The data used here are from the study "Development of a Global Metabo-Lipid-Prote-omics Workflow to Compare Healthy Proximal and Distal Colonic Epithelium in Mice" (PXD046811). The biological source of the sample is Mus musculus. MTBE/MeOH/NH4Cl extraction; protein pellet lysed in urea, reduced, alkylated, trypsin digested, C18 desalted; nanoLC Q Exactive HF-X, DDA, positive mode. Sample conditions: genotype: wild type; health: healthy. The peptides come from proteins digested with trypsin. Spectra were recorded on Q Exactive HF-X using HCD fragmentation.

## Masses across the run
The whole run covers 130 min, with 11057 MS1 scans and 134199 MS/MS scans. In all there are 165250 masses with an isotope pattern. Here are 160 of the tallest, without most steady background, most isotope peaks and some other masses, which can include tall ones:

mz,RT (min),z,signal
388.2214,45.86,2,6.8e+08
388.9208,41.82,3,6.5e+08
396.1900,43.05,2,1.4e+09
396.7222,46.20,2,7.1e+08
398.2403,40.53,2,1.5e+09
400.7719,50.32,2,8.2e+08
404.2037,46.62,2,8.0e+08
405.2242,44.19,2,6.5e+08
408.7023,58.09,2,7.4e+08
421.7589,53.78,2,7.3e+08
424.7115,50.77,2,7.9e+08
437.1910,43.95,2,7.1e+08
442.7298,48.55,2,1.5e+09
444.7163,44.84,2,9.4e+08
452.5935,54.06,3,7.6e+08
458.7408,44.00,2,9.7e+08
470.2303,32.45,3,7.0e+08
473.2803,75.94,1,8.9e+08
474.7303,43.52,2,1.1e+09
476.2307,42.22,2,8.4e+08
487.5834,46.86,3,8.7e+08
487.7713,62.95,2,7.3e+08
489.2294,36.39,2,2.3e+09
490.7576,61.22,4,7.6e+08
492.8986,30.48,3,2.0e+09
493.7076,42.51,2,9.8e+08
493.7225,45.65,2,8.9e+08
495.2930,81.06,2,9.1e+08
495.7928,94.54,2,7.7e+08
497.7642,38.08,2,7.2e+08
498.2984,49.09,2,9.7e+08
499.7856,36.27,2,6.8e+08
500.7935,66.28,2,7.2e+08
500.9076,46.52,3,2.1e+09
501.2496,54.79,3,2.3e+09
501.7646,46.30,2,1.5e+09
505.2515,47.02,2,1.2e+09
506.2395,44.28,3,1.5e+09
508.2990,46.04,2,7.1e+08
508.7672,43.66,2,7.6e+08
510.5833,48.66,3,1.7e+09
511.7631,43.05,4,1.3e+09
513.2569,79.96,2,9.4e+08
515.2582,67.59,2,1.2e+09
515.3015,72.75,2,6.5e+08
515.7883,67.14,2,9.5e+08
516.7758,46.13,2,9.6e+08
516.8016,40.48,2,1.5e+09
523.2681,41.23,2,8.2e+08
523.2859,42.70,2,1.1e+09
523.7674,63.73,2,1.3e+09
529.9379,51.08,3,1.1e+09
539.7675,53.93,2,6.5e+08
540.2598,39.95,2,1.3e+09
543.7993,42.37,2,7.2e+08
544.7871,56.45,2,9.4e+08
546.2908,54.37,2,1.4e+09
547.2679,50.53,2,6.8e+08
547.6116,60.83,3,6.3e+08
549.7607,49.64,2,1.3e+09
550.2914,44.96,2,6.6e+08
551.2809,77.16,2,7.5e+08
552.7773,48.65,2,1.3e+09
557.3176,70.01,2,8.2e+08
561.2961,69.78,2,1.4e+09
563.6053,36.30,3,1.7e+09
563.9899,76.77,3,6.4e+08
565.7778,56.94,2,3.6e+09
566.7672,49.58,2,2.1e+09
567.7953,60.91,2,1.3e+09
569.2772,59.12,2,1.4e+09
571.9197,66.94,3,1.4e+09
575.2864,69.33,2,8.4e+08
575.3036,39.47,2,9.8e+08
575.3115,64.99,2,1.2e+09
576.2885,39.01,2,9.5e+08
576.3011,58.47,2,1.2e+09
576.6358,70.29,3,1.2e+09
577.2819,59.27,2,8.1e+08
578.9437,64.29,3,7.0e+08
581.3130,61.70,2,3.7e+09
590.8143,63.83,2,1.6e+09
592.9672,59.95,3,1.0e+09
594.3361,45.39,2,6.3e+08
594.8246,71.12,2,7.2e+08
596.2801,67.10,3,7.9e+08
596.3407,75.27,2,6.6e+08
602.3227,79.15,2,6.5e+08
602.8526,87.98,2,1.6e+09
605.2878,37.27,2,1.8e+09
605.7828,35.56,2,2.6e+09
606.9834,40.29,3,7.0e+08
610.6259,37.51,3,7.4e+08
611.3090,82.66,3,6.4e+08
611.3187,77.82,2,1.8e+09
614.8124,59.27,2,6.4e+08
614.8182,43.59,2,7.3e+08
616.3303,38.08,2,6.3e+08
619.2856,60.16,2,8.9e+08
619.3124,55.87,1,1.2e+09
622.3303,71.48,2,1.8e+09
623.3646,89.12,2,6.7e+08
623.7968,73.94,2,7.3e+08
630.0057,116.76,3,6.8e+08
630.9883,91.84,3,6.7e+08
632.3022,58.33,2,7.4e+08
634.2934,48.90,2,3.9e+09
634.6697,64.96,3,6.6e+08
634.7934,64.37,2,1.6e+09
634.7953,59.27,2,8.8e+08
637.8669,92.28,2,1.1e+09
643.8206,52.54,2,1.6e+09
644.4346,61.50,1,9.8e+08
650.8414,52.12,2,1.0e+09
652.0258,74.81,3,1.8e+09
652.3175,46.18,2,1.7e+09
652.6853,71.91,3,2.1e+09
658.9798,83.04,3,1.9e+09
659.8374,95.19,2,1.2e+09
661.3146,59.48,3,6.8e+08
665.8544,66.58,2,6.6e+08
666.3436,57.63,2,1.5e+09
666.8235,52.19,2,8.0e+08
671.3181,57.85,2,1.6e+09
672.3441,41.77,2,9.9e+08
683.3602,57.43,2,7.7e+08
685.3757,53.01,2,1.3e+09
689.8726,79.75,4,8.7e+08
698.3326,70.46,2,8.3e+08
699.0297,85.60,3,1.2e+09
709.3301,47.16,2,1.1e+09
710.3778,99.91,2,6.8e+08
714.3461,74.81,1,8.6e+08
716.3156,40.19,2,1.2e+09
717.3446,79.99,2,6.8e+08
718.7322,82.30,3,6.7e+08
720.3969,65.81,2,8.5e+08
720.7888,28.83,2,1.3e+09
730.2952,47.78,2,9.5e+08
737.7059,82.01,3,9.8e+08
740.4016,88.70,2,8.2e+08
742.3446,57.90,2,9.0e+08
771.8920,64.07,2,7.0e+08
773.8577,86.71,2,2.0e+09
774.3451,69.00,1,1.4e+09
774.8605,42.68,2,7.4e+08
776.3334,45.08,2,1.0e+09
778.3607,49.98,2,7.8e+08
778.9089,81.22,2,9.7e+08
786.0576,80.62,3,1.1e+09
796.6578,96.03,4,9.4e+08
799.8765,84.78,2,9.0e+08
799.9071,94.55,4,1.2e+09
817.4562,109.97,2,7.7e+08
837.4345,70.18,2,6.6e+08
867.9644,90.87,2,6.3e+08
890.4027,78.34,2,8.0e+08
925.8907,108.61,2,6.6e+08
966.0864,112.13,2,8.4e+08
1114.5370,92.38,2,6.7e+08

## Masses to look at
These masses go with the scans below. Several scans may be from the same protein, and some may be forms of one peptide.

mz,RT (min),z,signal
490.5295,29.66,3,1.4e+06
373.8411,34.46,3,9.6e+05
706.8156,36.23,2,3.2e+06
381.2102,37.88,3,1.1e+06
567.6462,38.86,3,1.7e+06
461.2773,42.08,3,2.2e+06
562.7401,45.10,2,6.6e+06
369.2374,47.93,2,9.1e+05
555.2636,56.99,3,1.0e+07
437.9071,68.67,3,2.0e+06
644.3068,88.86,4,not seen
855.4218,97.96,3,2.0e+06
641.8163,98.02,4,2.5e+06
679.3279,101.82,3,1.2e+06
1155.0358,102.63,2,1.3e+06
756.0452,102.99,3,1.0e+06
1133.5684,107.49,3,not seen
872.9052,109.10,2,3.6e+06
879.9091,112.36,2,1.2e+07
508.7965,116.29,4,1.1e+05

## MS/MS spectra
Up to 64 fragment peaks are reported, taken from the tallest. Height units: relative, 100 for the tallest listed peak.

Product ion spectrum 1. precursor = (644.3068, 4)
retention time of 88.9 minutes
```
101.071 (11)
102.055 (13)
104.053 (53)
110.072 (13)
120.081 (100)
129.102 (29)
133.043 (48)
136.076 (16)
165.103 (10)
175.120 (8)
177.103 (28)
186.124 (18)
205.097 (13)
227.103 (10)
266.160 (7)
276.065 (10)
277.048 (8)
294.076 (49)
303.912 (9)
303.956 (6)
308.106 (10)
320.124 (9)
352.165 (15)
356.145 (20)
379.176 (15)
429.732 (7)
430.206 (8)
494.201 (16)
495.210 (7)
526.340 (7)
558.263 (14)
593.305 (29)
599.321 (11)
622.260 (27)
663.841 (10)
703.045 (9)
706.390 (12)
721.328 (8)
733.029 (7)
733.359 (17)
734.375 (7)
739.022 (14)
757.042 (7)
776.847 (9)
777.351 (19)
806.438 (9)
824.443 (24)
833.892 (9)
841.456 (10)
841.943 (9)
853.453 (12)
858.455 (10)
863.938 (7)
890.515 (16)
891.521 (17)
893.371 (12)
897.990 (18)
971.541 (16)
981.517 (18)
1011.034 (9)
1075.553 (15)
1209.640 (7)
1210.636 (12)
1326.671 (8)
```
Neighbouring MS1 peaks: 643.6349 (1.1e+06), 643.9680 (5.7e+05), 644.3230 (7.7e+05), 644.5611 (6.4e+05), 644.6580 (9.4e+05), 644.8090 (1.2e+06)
Sequences that fit:
1) HKLQMSVPGILNPHEIPEEMC[Carbamidomethyl]D - probable
Protein: Exportin-1 (Xpo1, Q6P5F9)
Fragment assignments:
ion	m/z
imm(M)	104.05
y2	294.08
imm(C(cam))	133.04
b7	824.44
PEE internal	356.15
b16++	897.99
b19++	1075.55
imm(E)	102.06
imm(H)	110.07
imm(Q)	101.07
y2-H2O	276.07
b7-H2O	806.44
b18++	1011.03
b2	266.16
Probably co-isolated: GFFIKPTVFGDVQDGM[Oxidation]R (3+, m/z 643.99): y1 175.12, b2 205.10, b3 352.17, y3 379.18, y4 494.20, y5 622.26, y6 721.33, b8 890.52, y8 893.37

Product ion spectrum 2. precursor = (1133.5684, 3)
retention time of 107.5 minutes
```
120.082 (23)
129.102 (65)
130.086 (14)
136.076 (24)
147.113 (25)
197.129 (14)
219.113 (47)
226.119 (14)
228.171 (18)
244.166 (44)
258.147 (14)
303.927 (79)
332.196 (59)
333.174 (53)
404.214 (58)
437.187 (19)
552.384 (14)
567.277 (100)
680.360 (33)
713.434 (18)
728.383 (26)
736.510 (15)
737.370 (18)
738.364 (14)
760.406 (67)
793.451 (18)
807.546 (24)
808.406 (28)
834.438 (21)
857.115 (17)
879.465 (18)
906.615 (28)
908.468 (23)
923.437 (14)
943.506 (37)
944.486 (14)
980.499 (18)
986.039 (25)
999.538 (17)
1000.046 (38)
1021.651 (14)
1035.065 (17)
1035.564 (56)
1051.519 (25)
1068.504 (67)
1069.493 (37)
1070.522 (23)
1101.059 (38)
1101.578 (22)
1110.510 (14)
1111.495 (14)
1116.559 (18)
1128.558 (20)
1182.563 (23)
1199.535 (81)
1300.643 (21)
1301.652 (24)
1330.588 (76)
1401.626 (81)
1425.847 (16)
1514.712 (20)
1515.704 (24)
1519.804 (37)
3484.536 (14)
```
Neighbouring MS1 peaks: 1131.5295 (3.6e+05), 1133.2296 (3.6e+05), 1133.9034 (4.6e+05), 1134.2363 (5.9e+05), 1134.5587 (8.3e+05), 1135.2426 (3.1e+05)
Sequences that fit:
1) VKKPVIAAVNGYALGGGC[Carbamidomethyl]ELAMMC[Carbamidomethyl]DIIYAGEK - confident
Protein: Enoyl-CoA hydratase, mitochondrial (Echs1, Q8BH95)
Fragment assignments:
ion	m/z
y5	567.28
y10	1199.54
y12	1401.63
y11	1330.59
y9	1068.50
y1-H2O	129.10
y4	404.21
y3	333.17
b20++ iso1	1000.05
y6	680.36
b9	906.62
y1	147.11
b8	807.55
imm(Y)	136.08
y13 iso1	1515.70
y8	908.47
y13	1514.71
b2	228.17
y7	793.45
b21++	1035.07
b20++	999.54
b7	736.51
b5	552.38
PV internal	197.13
y1-NH3	130.09
y2-H2O	258.15

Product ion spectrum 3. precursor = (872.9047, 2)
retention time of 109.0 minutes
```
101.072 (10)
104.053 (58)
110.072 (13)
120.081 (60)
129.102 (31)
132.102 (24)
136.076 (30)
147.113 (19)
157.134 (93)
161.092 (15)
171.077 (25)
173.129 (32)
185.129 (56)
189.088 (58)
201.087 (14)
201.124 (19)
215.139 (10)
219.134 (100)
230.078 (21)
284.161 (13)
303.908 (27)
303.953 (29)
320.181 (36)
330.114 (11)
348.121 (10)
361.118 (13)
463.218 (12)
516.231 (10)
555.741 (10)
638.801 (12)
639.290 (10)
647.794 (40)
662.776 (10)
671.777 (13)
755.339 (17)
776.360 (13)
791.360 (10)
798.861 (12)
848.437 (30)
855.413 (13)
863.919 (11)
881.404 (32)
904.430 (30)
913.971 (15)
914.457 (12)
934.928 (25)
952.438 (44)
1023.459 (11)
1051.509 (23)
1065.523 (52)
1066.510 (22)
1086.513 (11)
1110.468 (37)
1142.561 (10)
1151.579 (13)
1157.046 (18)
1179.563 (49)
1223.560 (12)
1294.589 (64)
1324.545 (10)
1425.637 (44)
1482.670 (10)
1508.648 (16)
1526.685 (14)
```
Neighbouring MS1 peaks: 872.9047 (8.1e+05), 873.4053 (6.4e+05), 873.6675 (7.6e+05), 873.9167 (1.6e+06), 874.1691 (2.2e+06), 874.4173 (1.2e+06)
Sequences that fit:
1) AISDELDHALNDMTSI - confident
Protein: Tropomyosin alpha-3 chain (Tpm3, P21107)
Fragment assignments:
ion	m/z
y2	219.13
a2	157.13
b12	1294.59
TS internal	189.09
imm(M)	104.05
b2	185.13
b10	1065.52
b11	1179.56
b9	952.44
b13	1425.64
b12++	647.79
y3	320.18
b8	881.40
TS-H2O internal	171.08
y1	132.10
ND internal	230.08
y2-H2O	201.12
b14-NH3++	755.34
TS-CO internal	161.09
b14	1526.69
NDM internal	361.12
imm(H)	110.07
y7-NH3	776.36
a11	1151.58
b12-H2O++	638.80
DMT-H2O internal	330.11
b12-NH3++	639.29
DMT internal	348.12
b5	516.23

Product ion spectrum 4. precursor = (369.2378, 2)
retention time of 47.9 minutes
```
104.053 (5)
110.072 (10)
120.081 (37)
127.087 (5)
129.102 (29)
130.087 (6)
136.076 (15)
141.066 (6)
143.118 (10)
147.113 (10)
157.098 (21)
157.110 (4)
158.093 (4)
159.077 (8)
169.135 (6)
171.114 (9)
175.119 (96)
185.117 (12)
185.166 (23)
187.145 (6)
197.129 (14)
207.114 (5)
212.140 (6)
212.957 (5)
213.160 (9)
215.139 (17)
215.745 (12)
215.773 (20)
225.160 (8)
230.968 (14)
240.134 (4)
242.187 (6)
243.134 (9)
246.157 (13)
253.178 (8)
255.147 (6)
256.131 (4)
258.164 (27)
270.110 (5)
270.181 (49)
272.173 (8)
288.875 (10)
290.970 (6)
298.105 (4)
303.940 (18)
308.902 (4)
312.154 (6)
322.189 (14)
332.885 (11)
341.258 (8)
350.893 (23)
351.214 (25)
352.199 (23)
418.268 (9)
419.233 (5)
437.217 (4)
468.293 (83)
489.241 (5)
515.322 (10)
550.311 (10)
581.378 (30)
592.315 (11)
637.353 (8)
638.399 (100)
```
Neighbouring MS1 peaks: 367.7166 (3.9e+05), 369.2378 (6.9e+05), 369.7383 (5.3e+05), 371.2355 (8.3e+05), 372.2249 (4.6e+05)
Sequences that fit:
1) VGIVPPR - probable
Protein: Pleckstrin homology domain-containing family A member 6 (Plekha6, Q7TQG1)
Fragment assignments:
ion	m/z
y6	638.40
y1	175.12
y4	468.29
b3	270.18
y5	581.38
a2	129.10
y3-H2O	351.21
y3-NH3	352.20
IV-CO internal	185.17
b2	157.10
VP internal	197.13
GI-CO internal	143.12
IV internal	213.16
GI internal	171.11
y2	272.17
a3	242.19
VP-CO internal	169.14
y2-NH3	255.15
y1-H2O	157.11
y1-NH3	158.09

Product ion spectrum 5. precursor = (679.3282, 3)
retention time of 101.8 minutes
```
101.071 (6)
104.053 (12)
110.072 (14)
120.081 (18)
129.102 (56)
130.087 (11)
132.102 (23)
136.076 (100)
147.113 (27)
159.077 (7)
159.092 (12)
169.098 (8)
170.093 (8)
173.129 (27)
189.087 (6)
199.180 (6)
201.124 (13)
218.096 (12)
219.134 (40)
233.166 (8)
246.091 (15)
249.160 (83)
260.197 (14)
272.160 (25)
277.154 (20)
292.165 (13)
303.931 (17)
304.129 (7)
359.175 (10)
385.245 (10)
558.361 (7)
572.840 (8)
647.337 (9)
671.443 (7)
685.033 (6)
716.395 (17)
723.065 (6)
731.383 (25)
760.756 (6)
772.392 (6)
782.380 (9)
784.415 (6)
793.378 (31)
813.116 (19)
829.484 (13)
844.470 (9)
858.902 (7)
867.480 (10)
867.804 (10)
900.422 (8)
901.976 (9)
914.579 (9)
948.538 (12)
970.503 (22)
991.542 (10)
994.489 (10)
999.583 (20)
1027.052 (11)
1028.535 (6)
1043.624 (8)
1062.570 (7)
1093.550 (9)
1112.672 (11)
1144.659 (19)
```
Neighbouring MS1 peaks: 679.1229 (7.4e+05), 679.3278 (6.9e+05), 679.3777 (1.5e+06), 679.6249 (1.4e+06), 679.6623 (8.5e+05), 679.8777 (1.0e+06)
Sequences that fit:
1) YKAISDELDHALNDMTSI - probable
Protein: Tropomyosin alpha-3 chain (Tpm3, P21107)
Fragment assignments:
ion	m/z
imm(Y)	136.08
y2	219.13
y7	793.38
AIS internal	272.16
y1	132.10
imm(H)	110.07
y2-H2O	201.12
b2	292.17
imm(M)	104.05
b16-H2O++	900.42
b15++	858.90
Probably co-isolated: NMLGLLGNVAEVK (2+, m/z 679.38): y1 147.11, b2 246.09, b3 359.18, y7 716.40, y8 829.48, y10 999.58, y11 1112.67

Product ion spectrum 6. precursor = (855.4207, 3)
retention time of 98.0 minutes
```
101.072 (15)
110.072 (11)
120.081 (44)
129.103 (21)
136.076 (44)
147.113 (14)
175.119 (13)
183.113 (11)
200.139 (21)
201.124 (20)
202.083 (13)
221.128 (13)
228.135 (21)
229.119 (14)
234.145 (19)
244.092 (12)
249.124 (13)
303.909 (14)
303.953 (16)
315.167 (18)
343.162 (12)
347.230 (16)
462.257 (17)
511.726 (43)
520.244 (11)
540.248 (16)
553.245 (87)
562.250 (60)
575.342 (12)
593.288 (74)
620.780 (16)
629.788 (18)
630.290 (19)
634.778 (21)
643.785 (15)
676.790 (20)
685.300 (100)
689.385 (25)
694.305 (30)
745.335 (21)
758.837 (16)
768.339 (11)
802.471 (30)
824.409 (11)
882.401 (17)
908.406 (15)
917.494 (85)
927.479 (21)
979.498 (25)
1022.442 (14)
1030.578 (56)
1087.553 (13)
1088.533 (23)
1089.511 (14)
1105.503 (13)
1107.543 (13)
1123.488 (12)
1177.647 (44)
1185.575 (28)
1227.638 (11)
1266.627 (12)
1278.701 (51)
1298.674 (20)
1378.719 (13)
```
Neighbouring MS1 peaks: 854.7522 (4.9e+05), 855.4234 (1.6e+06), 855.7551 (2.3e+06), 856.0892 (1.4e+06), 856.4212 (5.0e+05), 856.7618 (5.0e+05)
Sequences that fit:
1) NLQHHDYNTYTFLDLNLDLSK - confident
Protein: NADH:ubiquinone oxidoreductase core subunit V3 (Ndufv3, Q3U422)
Fragment assignments:
ion	m/z
b11-H2O++	685.30
b9-H2O++	553.25
y8	917.49
b9++	562.25
y9	1030.58
y11	1278.70
imm(F)	120.08
y10	1177.65
imm(Y)	136.08
b8++	511.73
b11++	694.31
y7	802.47
y6	689.39
a2	200.14
b10-H2O++	634.78
y1-H2O	129.10
b6	745.34
b2	228.14
LS internal	201.12
y2	234.15
y4	462.26
y3	347.23
b12-H2O++	758.84
b10++	643.79
imm(Q)	101.07
b7	908.41
b8	1022.44
LD internal	229.12
y1	147.11
TF-CO internal	221.13
TF internal	249.12
y5	575.34
DLN internal	343.16
b9	1123.49
imm(H)	110.07
LS-H2O internal	183.11

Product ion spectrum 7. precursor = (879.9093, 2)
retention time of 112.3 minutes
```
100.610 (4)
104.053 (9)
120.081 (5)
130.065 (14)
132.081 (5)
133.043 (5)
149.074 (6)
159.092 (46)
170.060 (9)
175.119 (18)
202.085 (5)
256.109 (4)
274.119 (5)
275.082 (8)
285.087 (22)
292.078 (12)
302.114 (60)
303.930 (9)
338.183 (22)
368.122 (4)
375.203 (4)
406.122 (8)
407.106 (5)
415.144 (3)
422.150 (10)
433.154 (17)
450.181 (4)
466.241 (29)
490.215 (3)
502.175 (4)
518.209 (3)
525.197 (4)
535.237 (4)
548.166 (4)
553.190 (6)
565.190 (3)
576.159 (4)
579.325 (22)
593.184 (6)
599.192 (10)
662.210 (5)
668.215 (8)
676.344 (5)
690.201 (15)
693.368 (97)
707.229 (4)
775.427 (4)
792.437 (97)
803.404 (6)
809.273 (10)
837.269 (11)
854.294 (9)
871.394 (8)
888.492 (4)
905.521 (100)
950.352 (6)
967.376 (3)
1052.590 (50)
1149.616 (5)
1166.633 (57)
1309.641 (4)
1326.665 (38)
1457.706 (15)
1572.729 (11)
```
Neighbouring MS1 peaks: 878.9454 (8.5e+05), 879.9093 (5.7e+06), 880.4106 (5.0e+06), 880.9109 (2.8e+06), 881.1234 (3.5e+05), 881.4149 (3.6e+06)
Sequences that fit:
1) WDMC[Carbamidomethyl]NFLVNLQYR - confident
Protein: Lysosomal protective protein (Ctsa, P16675)
Fragment assignments:
ion	m/z
y7	905.52
y5	693.37
y6	792.44
b2	302.11
y9	1166.63
y8	1052.59
imm(W)	159.09
y10	1326.67
y3	466.24
y4	579.33
y2	338.18
y1	175.12
b3	433.15
b5-NH3	690.20
y11	1457.71
MC[Carbamidomethyl] internal	292.08
b6-NH3	837.27
y12	1572.73
C[Carbamidomethyl]NF internal	422.15
imm(M)	104.05
b6	854.29
p-NH3++	871.39
C[Carbamidomethyl]N internal	275.08
MC[Carbamidomethyl]N internal	406.12
MC[Carbamidomethyl]NF internal	553.19
b4	593.18
b7-NH3	950.35
imm(C(cam))	133.04
DMC[Carbamidomethyl] internal	407.11
y9-NH3	1149.62
a2	274.12
y5-NH3	676.34
imm(F)	120.08
C[Carbamidomethyl]NFL internal	535.24
b5	707.23
y10-NH3	1309.64
y7-NH3	888.49
NFL internal	375.20
a4	565.19
b3-H2O	415.14
b7	967.38

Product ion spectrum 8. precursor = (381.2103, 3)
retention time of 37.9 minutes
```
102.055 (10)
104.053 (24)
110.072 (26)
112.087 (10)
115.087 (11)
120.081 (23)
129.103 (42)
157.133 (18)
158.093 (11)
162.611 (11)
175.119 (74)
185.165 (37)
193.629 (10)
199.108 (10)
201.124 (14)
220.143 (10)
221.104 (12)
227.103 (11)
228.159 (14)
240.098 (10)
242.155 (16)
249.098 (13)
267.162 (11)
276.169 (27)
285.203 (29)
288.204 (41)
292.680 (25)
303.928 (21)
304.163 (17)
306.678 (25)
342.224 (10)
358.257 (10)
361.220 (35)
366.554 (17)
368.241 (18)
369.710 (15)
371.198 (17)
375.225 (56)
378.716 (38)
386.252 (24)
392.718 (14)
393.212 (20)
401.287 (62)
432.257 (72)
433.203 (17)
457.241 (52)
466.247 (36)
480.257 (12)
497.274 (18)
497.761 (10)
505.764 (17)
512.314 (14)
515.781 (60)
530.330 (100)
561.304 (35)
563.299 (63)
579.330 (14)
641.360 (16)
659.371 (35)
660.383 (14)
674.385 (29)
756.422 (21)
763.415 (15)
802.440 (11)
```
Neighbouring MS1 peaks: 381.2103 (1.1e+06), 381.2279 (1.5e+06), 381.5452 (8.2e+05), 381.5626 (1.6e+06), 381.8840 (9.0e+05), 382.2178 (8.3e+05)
Sequences that fit:
1) IQHTVMASVR - confident
Protein: von Willebrand factor (Vwf, Q8CIZ8)
Fragment assignments:
ion	m/z
y1	175.12
y4	432.26
y5	563.30
y3	361.22
imm(H)	110.07
imm(M)	104.05
y9-H2O++	505.76
y7	763.42
b5	579.33
b4	480.26
y1-NH3	158.09
imm(R-NH3)	112.09
Probably co-isolated: RKTPEELLR (3+, m/z 381.23): b2 285.20, y2 288.20, b3 386.25, y3 401.29, y4 530.33, y5 659.37, y6 756.42

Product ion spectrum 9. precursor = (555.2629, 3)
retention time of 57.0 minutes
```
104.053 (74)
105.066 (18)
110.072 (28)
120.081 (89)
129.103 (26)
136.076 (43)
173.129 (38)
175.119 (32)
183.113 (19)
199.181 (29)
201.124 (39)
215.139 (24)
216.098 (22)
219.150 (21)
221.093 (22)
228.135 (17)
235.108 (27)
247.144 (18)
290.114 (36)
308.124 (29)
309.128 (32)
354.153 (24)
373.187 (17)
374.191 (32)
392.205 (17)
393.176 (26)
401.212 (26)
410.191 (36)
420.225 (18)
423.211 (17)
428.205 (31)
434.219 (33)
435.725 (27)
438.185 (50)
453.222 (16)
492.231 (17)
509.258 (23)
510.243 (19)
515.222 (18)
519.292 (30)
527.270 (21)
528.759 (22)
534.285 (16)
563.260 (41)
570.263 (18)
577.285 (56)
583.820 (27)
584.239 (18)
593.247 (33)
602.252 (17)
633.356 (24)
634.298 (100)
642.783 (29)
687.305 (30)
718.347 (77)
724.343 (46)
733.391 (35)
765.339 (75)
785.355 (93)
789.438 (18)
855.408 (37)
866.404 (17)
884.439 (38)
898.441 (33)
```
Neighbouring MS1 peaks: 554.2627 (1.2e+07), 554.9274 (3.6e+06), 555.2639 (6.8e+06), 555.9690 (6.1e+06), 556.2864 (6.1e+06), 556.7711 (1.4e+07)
Sequences that fit:
1) SQSRPNDIMAEVC[Carbamidomethyl]R picked at isotope +1 - probable
Protein: 5'-AMP-activated protein kinase catalytic subunit alpha-1 (Prkaa1, Q5EG47)
Fragment assignments:
ion	m/z
y5	634.30
b7	785.36
y6	765.34
imm(M)	104.05
y12++	724.34
y4	563.26
b8	898.44
y3	434.22
y1	175.12
b2	216.10

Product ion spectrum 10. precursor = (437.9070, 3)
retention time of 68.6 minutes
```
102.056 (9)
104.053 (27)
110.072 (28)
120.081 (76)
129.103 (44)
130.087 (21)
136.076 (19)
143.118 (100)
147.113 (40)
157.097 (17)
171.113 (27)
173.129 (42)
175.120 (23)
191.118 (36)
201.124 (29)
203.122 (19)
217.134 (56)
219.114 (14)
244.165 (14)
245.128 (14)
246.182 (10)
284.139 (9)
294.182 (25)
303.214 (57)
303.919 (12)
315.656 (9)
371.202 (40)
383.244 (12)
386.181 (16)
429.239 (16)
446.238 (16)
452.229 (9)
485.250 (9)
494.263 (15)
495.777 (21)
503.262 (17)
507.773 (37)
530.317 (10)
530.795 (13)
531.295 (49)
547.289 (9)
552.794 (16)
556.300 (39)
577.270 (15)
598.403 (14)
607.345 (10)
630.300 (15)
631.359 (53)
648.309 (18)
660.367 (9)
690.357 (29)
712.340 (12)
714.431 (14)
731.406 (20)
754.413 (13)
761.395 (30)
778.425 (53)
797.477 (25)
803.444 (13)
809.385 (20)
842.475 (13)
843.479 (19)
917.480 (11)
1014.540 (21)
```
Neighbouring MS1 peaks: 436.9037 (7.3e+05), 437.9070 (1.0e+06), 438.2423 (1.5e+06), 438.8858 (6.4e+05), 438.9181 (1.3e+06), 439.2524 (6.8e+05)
Sequences that fit:
1) ISPPWALEDKR - confident
Protein: Pleckstrin homology domain-containing family A member 6 (Plekha6, Q7TQG1)
Fragment assignments:
ion	m/z
y2	303.21
a2	173.13
y9+++	371.20
y9++	556.30
y8++	507.77
b2	201.12
y1	175.12
y8	1014.54
y6	731.41
y7	917.48
y4	547.29
imm(E)	102.06
y5	660.37

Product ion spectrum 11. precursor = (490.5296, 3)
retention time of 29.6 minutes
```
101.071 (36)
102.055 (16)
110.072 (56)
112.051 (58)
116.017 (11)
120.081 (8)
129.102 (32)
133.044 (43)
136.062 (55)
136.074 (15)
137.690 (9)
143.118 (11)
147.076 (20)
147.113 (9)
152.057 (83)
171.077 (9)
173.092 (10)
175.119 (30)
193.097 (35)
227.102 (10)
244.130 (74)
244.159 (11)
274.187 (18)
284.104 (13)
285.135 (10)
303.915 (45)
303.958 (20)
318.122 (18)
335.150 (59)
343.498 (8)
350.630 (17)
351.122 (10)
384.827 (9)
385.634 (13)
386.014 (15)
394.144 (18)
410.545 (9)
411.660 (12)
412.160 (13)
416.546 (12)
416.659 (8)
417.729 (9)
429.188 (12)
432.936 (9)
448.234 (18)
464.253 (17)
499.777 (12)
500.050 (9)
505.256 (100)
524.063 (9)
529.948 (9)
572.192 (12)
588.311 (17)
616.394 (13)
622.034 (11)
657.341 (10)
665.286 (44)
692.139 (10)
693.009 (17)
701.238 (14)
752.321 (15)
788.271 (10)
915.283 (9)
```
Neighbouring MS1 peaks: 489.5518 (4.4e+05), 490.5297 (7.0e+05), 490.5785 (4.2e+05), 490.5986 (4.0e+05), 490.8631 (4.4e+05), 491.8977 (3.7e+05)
Sequences that fit:
1) QYHC[Carbamidomethyl]ESC[Carbamidomethyl]GIC[Carbamidomethyl]R - confident
Protein: RING finger and CHY zinc finger domain-containing protein 1 (Rchy1, Q9CR50)
Fragment assignments:
ion	m/z
y4	505.26
y2	335.15
imm(H)	110.07
y5	665.29
imm(C(cam))	133.04
a1	101.07
y1	175.12
b6-H2O++	394.14
y2-NH3	318.12
y3	448.23
b5-H2O++	350.63
imm(E)	102.06
y6	752.32
imm(Y)	136.07
b5-NH3	701.24
b3-NH3	412.16
b3	429.19
b4-NH3	572.19
b6-NH3	788.27
b5-NH3++	351.12

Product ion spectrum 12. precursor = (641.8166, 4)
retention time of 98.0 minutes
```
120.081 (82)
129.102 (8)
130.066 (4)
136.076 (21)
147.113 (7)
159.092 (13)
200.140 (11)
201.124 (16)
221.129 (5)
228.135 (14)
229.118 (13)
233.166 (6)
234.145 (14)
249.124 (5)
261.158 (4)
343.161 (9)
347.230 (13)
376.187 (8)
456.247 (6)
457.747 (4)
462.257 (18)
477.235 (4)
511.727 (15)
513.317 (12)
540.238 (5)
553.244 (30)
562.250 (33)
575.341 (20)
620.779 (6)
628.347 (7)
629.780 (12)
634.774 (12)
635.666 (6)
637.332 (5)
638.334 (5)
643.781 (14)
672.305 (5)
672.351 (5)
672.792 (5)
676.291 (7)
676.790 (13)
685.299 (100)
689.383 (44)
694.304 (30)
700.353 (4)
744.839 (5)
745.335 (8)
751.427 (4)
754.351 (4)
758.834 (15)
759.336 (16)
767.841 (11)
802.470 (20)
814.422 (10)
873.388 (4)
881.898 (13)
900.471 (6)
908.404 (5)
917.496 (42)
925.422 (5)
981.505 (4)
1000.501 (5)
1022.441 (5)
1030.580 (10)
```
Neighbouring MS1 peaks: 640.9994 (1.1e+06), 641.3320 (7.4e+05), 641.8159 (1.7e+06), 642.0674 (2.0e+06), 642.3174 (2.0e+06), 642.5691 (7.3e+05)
Same neutral mass as scan 6, in a different charge state and at about the same time. Shared peaks include that scan's y2, y3, y4, y5, y6, y7, y8 and y9.
Sequences that fit:
1) NLQHHDYNTYTFLDLNLDLSK - confident
Protein: NADH:ubiquinone oxidoreductase core subunit V3 (Ndufv3, Q3U422)
Fragment assignments:
ion	m/z
b11-H2O++	685.30
imm(F)	120.08
y6	689.38
y8	917.50
b9++	562.25
b11++	694.30
b9-H2O++	553.24
imm(Y)	136.08
y5	575.34
y7	802.47
y4	462.26
LS internal	201.12
b12-H2O++ iso1	759.34
b12-H2O++	758.83
b8++	511.73
y2	234.15
b2	228.14
b10++	643.78
y3	347.23
b14++	881.90
LD internal	229.12
b10-H2O++	634.77
a2	200.14
b12++	767.84
y9	1030.58
DLN internal	343.16
y1-H2O	129.10
b6	745.34
FLD internal	376.19
y1	147.11
LDLN internal	456.25
FL-CO internal	233.17
y8-NH3	900.47
TF-CO internal	221.13
b8	1022.44
TF internal	249.12
b7	908.40
TFLD internal	477.24
FL internal	261.16
b14-NH3++	873.39

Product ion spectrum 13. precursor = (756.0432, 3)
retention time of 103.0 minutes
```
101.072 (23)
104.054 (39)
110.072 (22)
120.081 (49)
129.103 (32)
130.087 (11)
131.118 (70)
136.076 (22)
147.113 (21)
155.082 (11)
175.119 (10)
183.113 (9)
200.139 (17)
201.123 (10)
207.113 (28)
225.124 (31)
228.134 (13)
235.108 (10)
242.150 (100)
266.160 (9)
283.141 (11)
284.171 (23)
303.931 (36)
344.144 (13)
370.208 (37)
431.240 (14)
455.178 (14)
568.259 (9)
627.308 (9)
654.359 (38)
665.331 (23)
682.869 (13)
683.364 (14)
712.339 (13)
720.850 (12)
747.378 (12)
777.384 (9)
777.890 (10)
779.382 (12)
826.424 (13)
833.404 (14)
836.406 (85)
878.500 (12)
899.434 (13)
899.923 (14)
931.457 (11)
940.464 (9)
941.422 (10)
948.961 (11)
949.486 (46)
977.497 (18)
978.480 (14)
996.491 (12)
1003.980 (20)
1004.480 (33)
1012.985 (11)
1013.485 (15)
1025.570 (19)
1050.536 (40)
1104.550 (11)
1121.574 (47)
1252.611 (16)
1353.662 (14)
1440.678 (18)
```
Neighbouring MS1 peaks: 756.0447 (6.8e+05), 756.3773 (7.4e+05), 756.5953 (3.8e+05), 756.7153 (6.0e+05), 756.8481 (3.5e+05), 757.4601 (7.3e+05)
Sequences that fit:
1) LQQVEDLSTMATLGNSFFHK - confident
Protein: von Willebrand factor (Vwf, Q8CIZ8)
Fragment assignments:
ion	m/z
b2	242.15
y7	836.41
imm(F)	120.08
y10	1121.57
y8	949.49
y9	1050.54
imm(M)	104.05
b3	370.21
y18-NH3++	1004.48
y1-H2O	129.10
b2-NH3	225.12
SF-CO internal	207.11
y2	284.17
imm(Q)	101.07
imm(H)	110.07
y1	147.11
y18-H2O++	1003.98
y13	1440.68
QV-CO internal	200.14
y11	1252.61
y18++ iso1	1013.49
y12	1353.66
y3	431.24
b7	826.42
VED internal	344.14
y13-NH3++	712.34
y16++	899.43
QV internal	228.13
b9-H2O	996.49
y13++	720.85
y6	779.38
y17++	948.96
y10-NH3	1104.55
y18++	1012.99
y1-NH3	130.09
SF internal	235.11
y14++ iso1	777.89
LS internal	201.12
y2-H2O	266.16
y14++	777.38
LS-H2O internal	183.11

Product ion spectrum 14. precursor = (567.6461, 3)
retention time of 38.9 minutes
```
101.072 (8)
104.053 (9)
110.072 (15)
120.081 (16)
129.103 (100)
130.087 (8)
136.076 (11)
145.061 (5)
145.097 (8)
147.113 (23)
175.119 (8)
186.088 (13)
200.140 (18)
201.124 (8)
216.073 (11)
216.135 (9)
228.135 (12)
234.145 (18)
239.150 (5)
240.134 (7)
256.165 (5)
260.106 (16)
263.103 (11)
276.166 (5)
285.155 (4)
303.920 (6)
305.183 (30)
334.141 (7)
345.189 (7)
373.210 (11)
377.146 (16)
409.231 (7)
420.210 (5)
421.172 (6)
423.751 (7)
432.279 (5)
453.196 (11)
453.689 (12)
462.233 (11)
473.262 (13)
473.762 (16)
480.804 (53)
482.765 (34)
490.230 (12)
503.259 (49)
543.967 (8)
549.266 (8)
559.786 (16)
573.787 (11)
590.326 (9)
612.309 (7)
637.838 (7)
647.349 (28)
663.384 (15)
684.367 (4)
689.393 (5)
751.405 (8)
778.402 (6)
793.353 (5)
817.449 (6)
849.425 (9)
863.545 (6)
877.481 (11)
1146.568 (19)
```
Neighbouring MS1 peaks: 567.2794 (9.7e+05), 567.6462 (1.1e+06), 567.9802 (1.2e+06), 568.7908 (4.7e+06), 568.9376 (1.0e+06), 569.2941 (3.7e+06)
Sequences that fit:
1) AKVQKPPTDVTYPEK - probable
Protein: NADH:ubiquinone oxidoreductase core subunit V3 (Ndufv3, Q3U422)
Fragment assignments:
ion	m/z
y1-H2O	129.10
y1	147.11
y10	1146.57
b2	200.14
y10++	573.79
y3	373.21
imm(Y)	136.08
imm(Q)	101.07
y1-NH3	130.09
y14+++	543.97
y13++	751.41
y11++	637.84
Probably co-isolated: GQVC[Carbamidomethyl]VVTGASR (2+, m/z 567.29): y1 175.12, b2 186.09, b3 285.16, y6 590.33, y7 689.39, y8 849.43

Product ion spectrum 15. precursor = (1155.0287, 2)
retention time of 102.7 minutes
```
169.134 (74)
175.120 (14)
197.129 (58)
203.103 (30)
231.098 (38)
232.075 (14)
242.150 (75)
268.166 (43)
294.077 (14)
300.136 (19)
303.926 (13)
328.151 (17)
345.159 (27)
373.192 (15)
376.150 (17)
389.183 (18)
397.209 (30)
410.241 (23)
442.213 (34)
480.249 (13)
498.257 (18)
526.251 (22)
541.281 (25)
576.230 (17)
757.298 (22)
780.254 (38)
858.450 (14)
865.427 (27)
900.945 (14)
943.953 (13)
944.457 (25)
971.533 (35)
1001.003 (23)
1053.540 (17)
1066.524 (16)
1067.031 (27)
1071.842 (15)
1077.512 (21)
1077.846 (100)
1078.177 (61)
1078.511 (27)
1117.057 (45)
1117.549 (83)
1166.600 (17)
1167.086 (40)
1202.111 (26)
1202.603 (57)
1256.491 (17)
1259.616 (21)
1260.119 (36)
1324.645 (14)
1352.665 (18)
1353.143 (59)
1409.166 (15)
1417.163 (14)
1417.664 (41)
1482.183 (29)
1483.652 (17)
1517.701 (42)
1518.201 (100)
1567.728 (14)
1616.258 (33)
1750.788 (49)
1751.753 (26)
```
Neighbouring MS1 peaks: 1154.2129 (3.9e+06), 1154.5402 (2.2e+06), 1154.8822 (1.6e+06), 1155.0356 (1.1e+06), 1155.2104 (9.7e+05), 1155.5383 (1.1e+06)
Sequences that fit:
1) LQMSVPGILNPHEIPEEMC[Carbamidomethyl]D - probable
Protein: Exportin-1 (Xpo1, Q6P5F9)
Fragment assignments:
ion	m/z
b2	242.15
y15	1750.79
y6	780.25
b4-H2O	442.21
b5-H2O	541.28
y10	1256.49
b3	373.19
y2	294.08

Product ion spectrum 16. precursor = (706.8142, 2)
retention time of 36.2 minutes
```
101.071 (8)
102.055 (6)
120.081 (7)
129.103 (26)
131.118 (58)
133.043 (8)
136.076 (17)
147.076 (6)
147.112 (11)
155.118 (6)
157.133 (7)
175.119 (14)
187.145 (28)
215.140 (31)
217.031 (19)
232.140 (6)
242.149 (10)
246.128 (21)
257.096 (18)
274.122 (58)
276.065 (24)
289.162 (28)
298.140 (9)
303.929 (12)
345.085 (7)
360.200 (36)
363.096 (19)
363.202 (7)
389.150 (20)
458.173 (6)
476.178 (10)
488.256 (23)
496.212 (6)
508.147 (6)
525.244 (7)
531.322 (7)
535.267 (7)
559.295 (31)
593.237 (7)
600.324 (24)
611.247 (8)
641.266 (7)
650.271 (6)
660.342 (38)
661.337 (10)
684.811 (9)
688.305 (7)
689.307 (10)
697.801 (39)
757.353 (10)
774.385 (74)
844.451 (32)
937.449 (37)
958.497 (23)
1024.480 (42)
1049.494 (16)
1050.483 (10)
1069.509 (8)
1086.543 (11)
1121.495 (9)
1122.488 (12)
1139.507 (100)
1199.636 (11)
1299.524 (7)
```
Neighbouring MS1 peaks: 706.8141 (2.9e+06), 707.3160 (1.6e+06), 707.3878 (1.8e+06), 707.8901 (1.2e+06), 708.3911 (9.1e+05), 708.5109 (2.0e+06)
Sequences that fit:
1) LC[Carbamidomethyl]DSYNTAQAGGR - confident
Protein: RING finger and CHY zinc finger domain-containing protein 1 (Rchy1, Q9CR50)
Fragment assignments:
ion	m/z
y11	1139.51
y8	774.39
b2	274.12
y10	1024.48
y7	660.34
y9	937.45
y4	360.20
y6	559.30
y3	289.16
C[Carbamidomethyl]D internal	276.07
y5	488.26
a2	246.13
b3	389.15
C[Carbamidomethyl]DS internal	363.10
imm(Y)	136.08
y1	175.12
y11-NH3	1122.49
b4	476.18
y8-NH3	757.35
y11-H2O	1121.50
imm(C(cam))	133.04
imm(Q)	101.07
C[Carbamidomethyl]DS-H2O internal	345.09
y12-H2O++	641.27
y12++	650.27
b4-H2O	458.17
y2	232.14
Probably co-isolated: TIIQNPTDQQKK (2+, m/z 707.39): y1 147.11, b2 215.14, y4 531.32, y7 844.45, y8 958.50, y10 1199.64

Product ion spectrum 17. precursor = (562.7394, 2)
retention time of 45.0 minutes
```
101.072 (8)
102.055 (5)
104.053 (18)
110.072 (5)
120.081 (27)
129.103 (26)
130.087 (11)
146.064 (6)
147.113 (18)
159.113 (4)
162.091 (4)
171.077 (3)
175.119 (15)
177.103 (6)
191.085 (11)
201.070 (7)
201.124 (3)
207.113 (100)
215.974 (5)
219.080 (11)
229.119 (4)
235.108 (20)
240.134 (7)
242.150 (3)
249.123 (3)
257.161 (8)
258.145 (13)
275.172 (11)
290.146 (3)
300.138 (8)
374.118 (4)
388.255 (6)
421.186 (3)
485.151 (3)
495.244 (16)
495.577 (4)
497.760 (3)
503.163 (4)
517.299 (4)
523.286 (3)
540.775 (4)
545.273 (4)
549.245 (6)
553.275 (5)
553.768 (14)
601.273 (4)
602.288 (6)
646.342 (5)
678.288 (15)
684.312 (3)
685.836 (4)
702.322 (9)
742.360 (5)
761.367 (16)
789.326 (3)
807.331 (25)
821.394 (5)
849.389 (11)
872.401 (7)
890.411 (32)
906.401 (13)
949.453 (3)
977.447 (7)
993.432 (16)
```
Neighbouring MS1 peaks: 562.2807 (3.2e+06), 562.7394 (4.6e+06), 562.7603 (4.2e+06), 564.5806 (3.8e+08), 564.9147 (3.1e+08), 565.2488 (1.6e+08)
Sequences that fit:
1) MSVEEQMDR - confident
Protein: Pleckstrin homology domain-containing family A member 6 (Plekha6, Q7TQG1)
Fragment assignments:
ion	m/z
y6	807.33
imm(M)	104.05
y8	993.43
y5	678.29
y1	175.12
y7	906.40
b2	219.08
a2	191.09
b3-H2O	300.14
imm(Q)	101.07
b2-H2O	201.07
y4	549.25
imm(E)	102.06
y2	290.15
y3	421.19
y6-H2O	789.33
Probably co-isolated: SFEDEEIQK (2+, m/z 562.76): y1 147.11, b2 235.11, y2 275.17, y3 388.26, y4 517.30, y5 646.34, y6 761.37, y7 890.41

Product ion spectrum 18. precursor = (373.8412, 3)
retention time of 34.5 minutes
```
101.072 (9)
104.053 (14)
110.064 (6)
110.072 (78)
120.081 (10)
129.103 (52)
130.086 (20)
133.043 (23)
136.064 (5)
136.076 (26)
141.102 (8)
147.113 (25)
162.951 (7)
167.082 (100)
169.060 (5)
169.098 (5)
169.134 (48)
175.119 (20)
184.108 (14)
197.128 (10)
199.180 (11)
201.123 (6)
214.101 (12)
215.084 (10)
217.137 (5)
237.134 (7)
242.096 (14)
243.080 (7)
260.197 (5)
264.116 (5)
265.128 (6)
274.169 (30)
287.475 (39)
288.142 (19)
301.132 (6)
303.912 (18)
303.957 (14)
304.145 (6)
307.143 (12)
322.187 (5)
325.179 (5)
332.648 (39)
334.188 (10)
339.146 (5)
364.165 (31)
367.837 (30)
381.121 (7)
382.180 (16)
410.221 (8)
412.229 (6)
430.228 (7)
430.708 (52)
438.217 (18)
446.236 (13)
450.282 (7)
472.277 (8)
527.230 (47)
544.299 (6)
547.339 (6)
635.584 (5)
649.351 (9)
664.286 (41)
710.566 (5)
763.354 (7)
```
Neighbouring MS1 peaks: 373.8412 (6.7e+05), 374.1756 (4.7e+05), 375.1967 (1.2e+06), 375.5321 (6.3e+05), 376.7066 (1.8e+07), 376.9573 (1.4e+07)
Sequences that fit:
1) QMPVHYGC[Carbamidomethyl]K - confident
Protein: 2-oxoisovalerate dehydrogenase subunit alpha, mitochondrial (Bckdha, P50136)
Fragment assignments:
ion	m/z
imm(H)	110.07
y1-H2O	129.10
y7++	430.71
PV-CO internal	169.13
y4	527.23
y5	664.29
y5++	332.65
y7+++	287.48
y3	364.17
p-H2O+++	367.84
imm(Y)	136.08
y1	147.11
imm(C(cam))	133.04
y1-NH3	130.09
b5-H2O++	288.14
b4-H2O	438.22
y6++	382.18
imm(M)	104.05
b2-H2O	242.10
y2	307.14
PVH internal	334.19
PV internal	197.13
a1	101.07
YGC[Carbamidomethyl] internal	381.12
VH internal	237.13
y6	763.35
b2-NH3	243.08
HY internal	301.13
y4++	264.12
b3-H2O	339.15

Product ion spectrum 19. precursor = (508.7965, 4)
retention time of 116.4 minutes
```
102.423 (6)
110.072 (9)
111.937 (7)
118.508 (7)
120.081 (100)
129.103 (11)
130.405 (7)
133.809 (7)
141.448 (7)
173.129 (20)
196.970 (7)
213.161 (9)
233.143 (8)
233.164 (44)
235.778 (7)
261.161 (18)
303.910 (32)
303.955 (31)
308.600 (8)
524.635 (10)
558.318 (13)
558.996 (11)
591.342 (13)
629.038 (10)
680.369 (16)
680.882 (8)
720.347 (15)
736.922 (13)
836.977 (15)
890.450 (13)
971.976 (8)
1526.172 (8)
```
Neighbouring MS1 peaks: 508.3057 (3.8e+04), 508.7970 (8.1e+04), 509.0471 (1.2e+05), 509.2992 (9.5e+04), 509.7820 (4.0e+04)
Sequences that fit:
1) FLVTVIKDLLGLC[Carbamidomethyl]EQKR - confident
Protein: Exportin-1 (Xpo1, Q6P5F9)
Fragment assignments:
ion	m/z
imm(F)	120.08
a2	233.16
b2	261.16
y11++	680.37
y14++	836.98
y5	720.35
y15+++	591.34
b13++	736.92
y14+++	558.32
y7	890.45
y16+++	629.04
y13+++	524.64
LV internal	213.16

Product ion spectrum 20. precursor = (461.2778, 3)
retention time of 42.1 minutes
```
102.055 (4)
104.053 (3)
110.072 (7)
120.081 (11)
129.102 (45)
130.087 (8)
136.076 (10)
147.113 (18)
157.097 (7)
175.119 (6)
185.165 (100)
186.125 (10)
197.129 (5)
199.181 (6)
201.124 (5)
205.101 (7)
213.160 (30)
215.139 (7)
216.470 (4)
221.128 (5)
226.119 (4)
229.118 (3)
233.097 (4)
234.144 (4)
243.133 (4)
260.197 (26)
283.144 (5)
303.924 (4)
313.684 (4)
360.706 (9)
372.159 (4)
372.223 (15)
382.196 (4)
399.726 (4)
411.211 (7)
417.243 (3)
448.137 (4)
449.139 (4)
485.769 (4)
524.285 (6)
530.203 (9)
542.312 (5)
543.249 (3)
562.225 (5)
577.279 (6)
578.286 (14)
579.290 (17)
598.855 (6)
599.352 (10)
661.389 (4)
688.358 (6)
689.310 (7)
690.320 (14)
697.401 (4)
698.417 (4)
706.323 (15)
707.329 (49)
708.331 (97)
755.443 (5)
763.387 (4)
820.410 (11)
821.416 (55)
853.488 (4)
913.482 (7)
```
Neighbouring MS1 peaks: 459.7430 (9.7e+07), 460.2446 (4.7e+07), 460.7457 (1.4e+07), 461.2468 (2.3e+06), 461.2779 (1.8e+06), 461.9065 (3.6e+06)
Sequences that fit:
1) GKLLTAHTAAALSK - probable
Protein: NADH:ubiquinone oxidoreductase core subunit V3 (Ndufv3, Q3U422)
Fragment assignments:
ion	m/z
y1-H2O	129.10
y1	147.11
b2	186.13
y1-NH3	130.09
imm(H)	110.07
y12++	598.86
y11++	542.31
y4-NH3++	201.12
y10++	485.77
y2	234.14
y7	661.39
y8++	399.73

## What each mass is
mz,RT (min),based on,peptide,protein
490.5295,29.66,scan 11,QYHC[Carbamidomethyl]ESC[Carbamidomethyl]GIC[Carbamidomethyl]R,Rchy1
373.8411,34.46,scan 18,QMPVHYGC[Carbamidomethyl]K,Bckdha
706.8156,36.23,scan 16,LC[Carbamidomethyl]DSYNTAQAGGR,Rchy1
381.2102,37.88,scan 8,IQHTVMASVR,Vwf
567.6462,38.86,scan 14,AKVQKPPTDVTYPEK,Ndufv3
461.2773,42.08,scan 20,GKLLTAHTAAALSK,Ndufv3
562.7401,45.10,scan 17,MSVEEQMDR,Plekha6
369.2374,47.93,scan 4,VGIVPPR,Plekha6
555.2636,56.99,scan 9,SQSRPNDIMAEVC[Carbamidomethyl]R picked at isotope +1,Prkaa1
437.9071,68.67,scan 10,ISPPWALEDKR,Plekha6
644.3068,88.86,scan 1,HKLQMSVPGILNPHEIPEEMC[Carbamidomethyl]D,Xpo1
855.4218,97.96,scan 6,NLQHHDYNTYTFLDLNLDLSK,Ndufv3
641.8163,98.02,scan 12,NLQHHDYNTYTFLDLNLDLSK,Ndufv3
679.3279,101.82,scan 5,YKAISDELDHALNDMTSI,Tpm3
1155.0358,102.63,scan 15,LQMSVPGILNPHEIPEEMC[Carbamidomethyl]D,Xpo1
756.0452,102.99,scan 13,LQQVEDLSTMATLGNSFFHK,Vwf
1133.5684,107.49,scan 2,VKKPVIAAVNGYALGGGC[Carbamidomethyl]ELAMMC[Carbamidomethyl]DIIYAGEK,Echs1
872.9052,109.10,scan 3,AISDELDHALNDMTSI,Tpm3
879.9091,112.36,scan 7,WDMC[Carbamidomethyl]NFLVNLQYR,Ctsa
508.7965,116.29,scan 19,FLVTVIKDLLGLC[Carbamidomethyl]EQKR,Xpo1

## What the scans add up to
- Scans 1, 15 and 19: 3 peptides of Exportin-1 (Xpo1, Q6P5F9). These scans cover residues 516-532 and 1050-1071 of its 1071 residues.
- Scans 3 and 5: 2 peptides of Tropomyosin alpha-3 chain (Tpm3, P21107). These scans cover residues 268-285 of its 285 residues.
- Scans 4, 10 and 17: 3 peptides of Pleckstrin homology domain-containing family A member 6 (Plekha6, Q7TQG1). These scans cover residues 383-393, 892-898 and 944-952 of its 1173 residues.
- Scans 6, 12, 14 and 20: 3 peptides of NADH:ubiquinone oxidoreductase core subunit V3 (Ndufv3, Q3U422). These scans cover residues 65-78, 210-224 and 433-453 of its 468 residues.
- Scans 8 and 13: 2 peptides of von Willebrand factor (Vwf, Q8CIZ8). These scans cover residues 482-491 and 1851-1870 of its 2813 residues.
- Scans 11 and 16: 2 peptides of RING finger and CHY zinc finger domain-containing protein 1 (Rchy1, Q9CR50). These scans cover residues 99-109 and 242-254 of its 261 residues.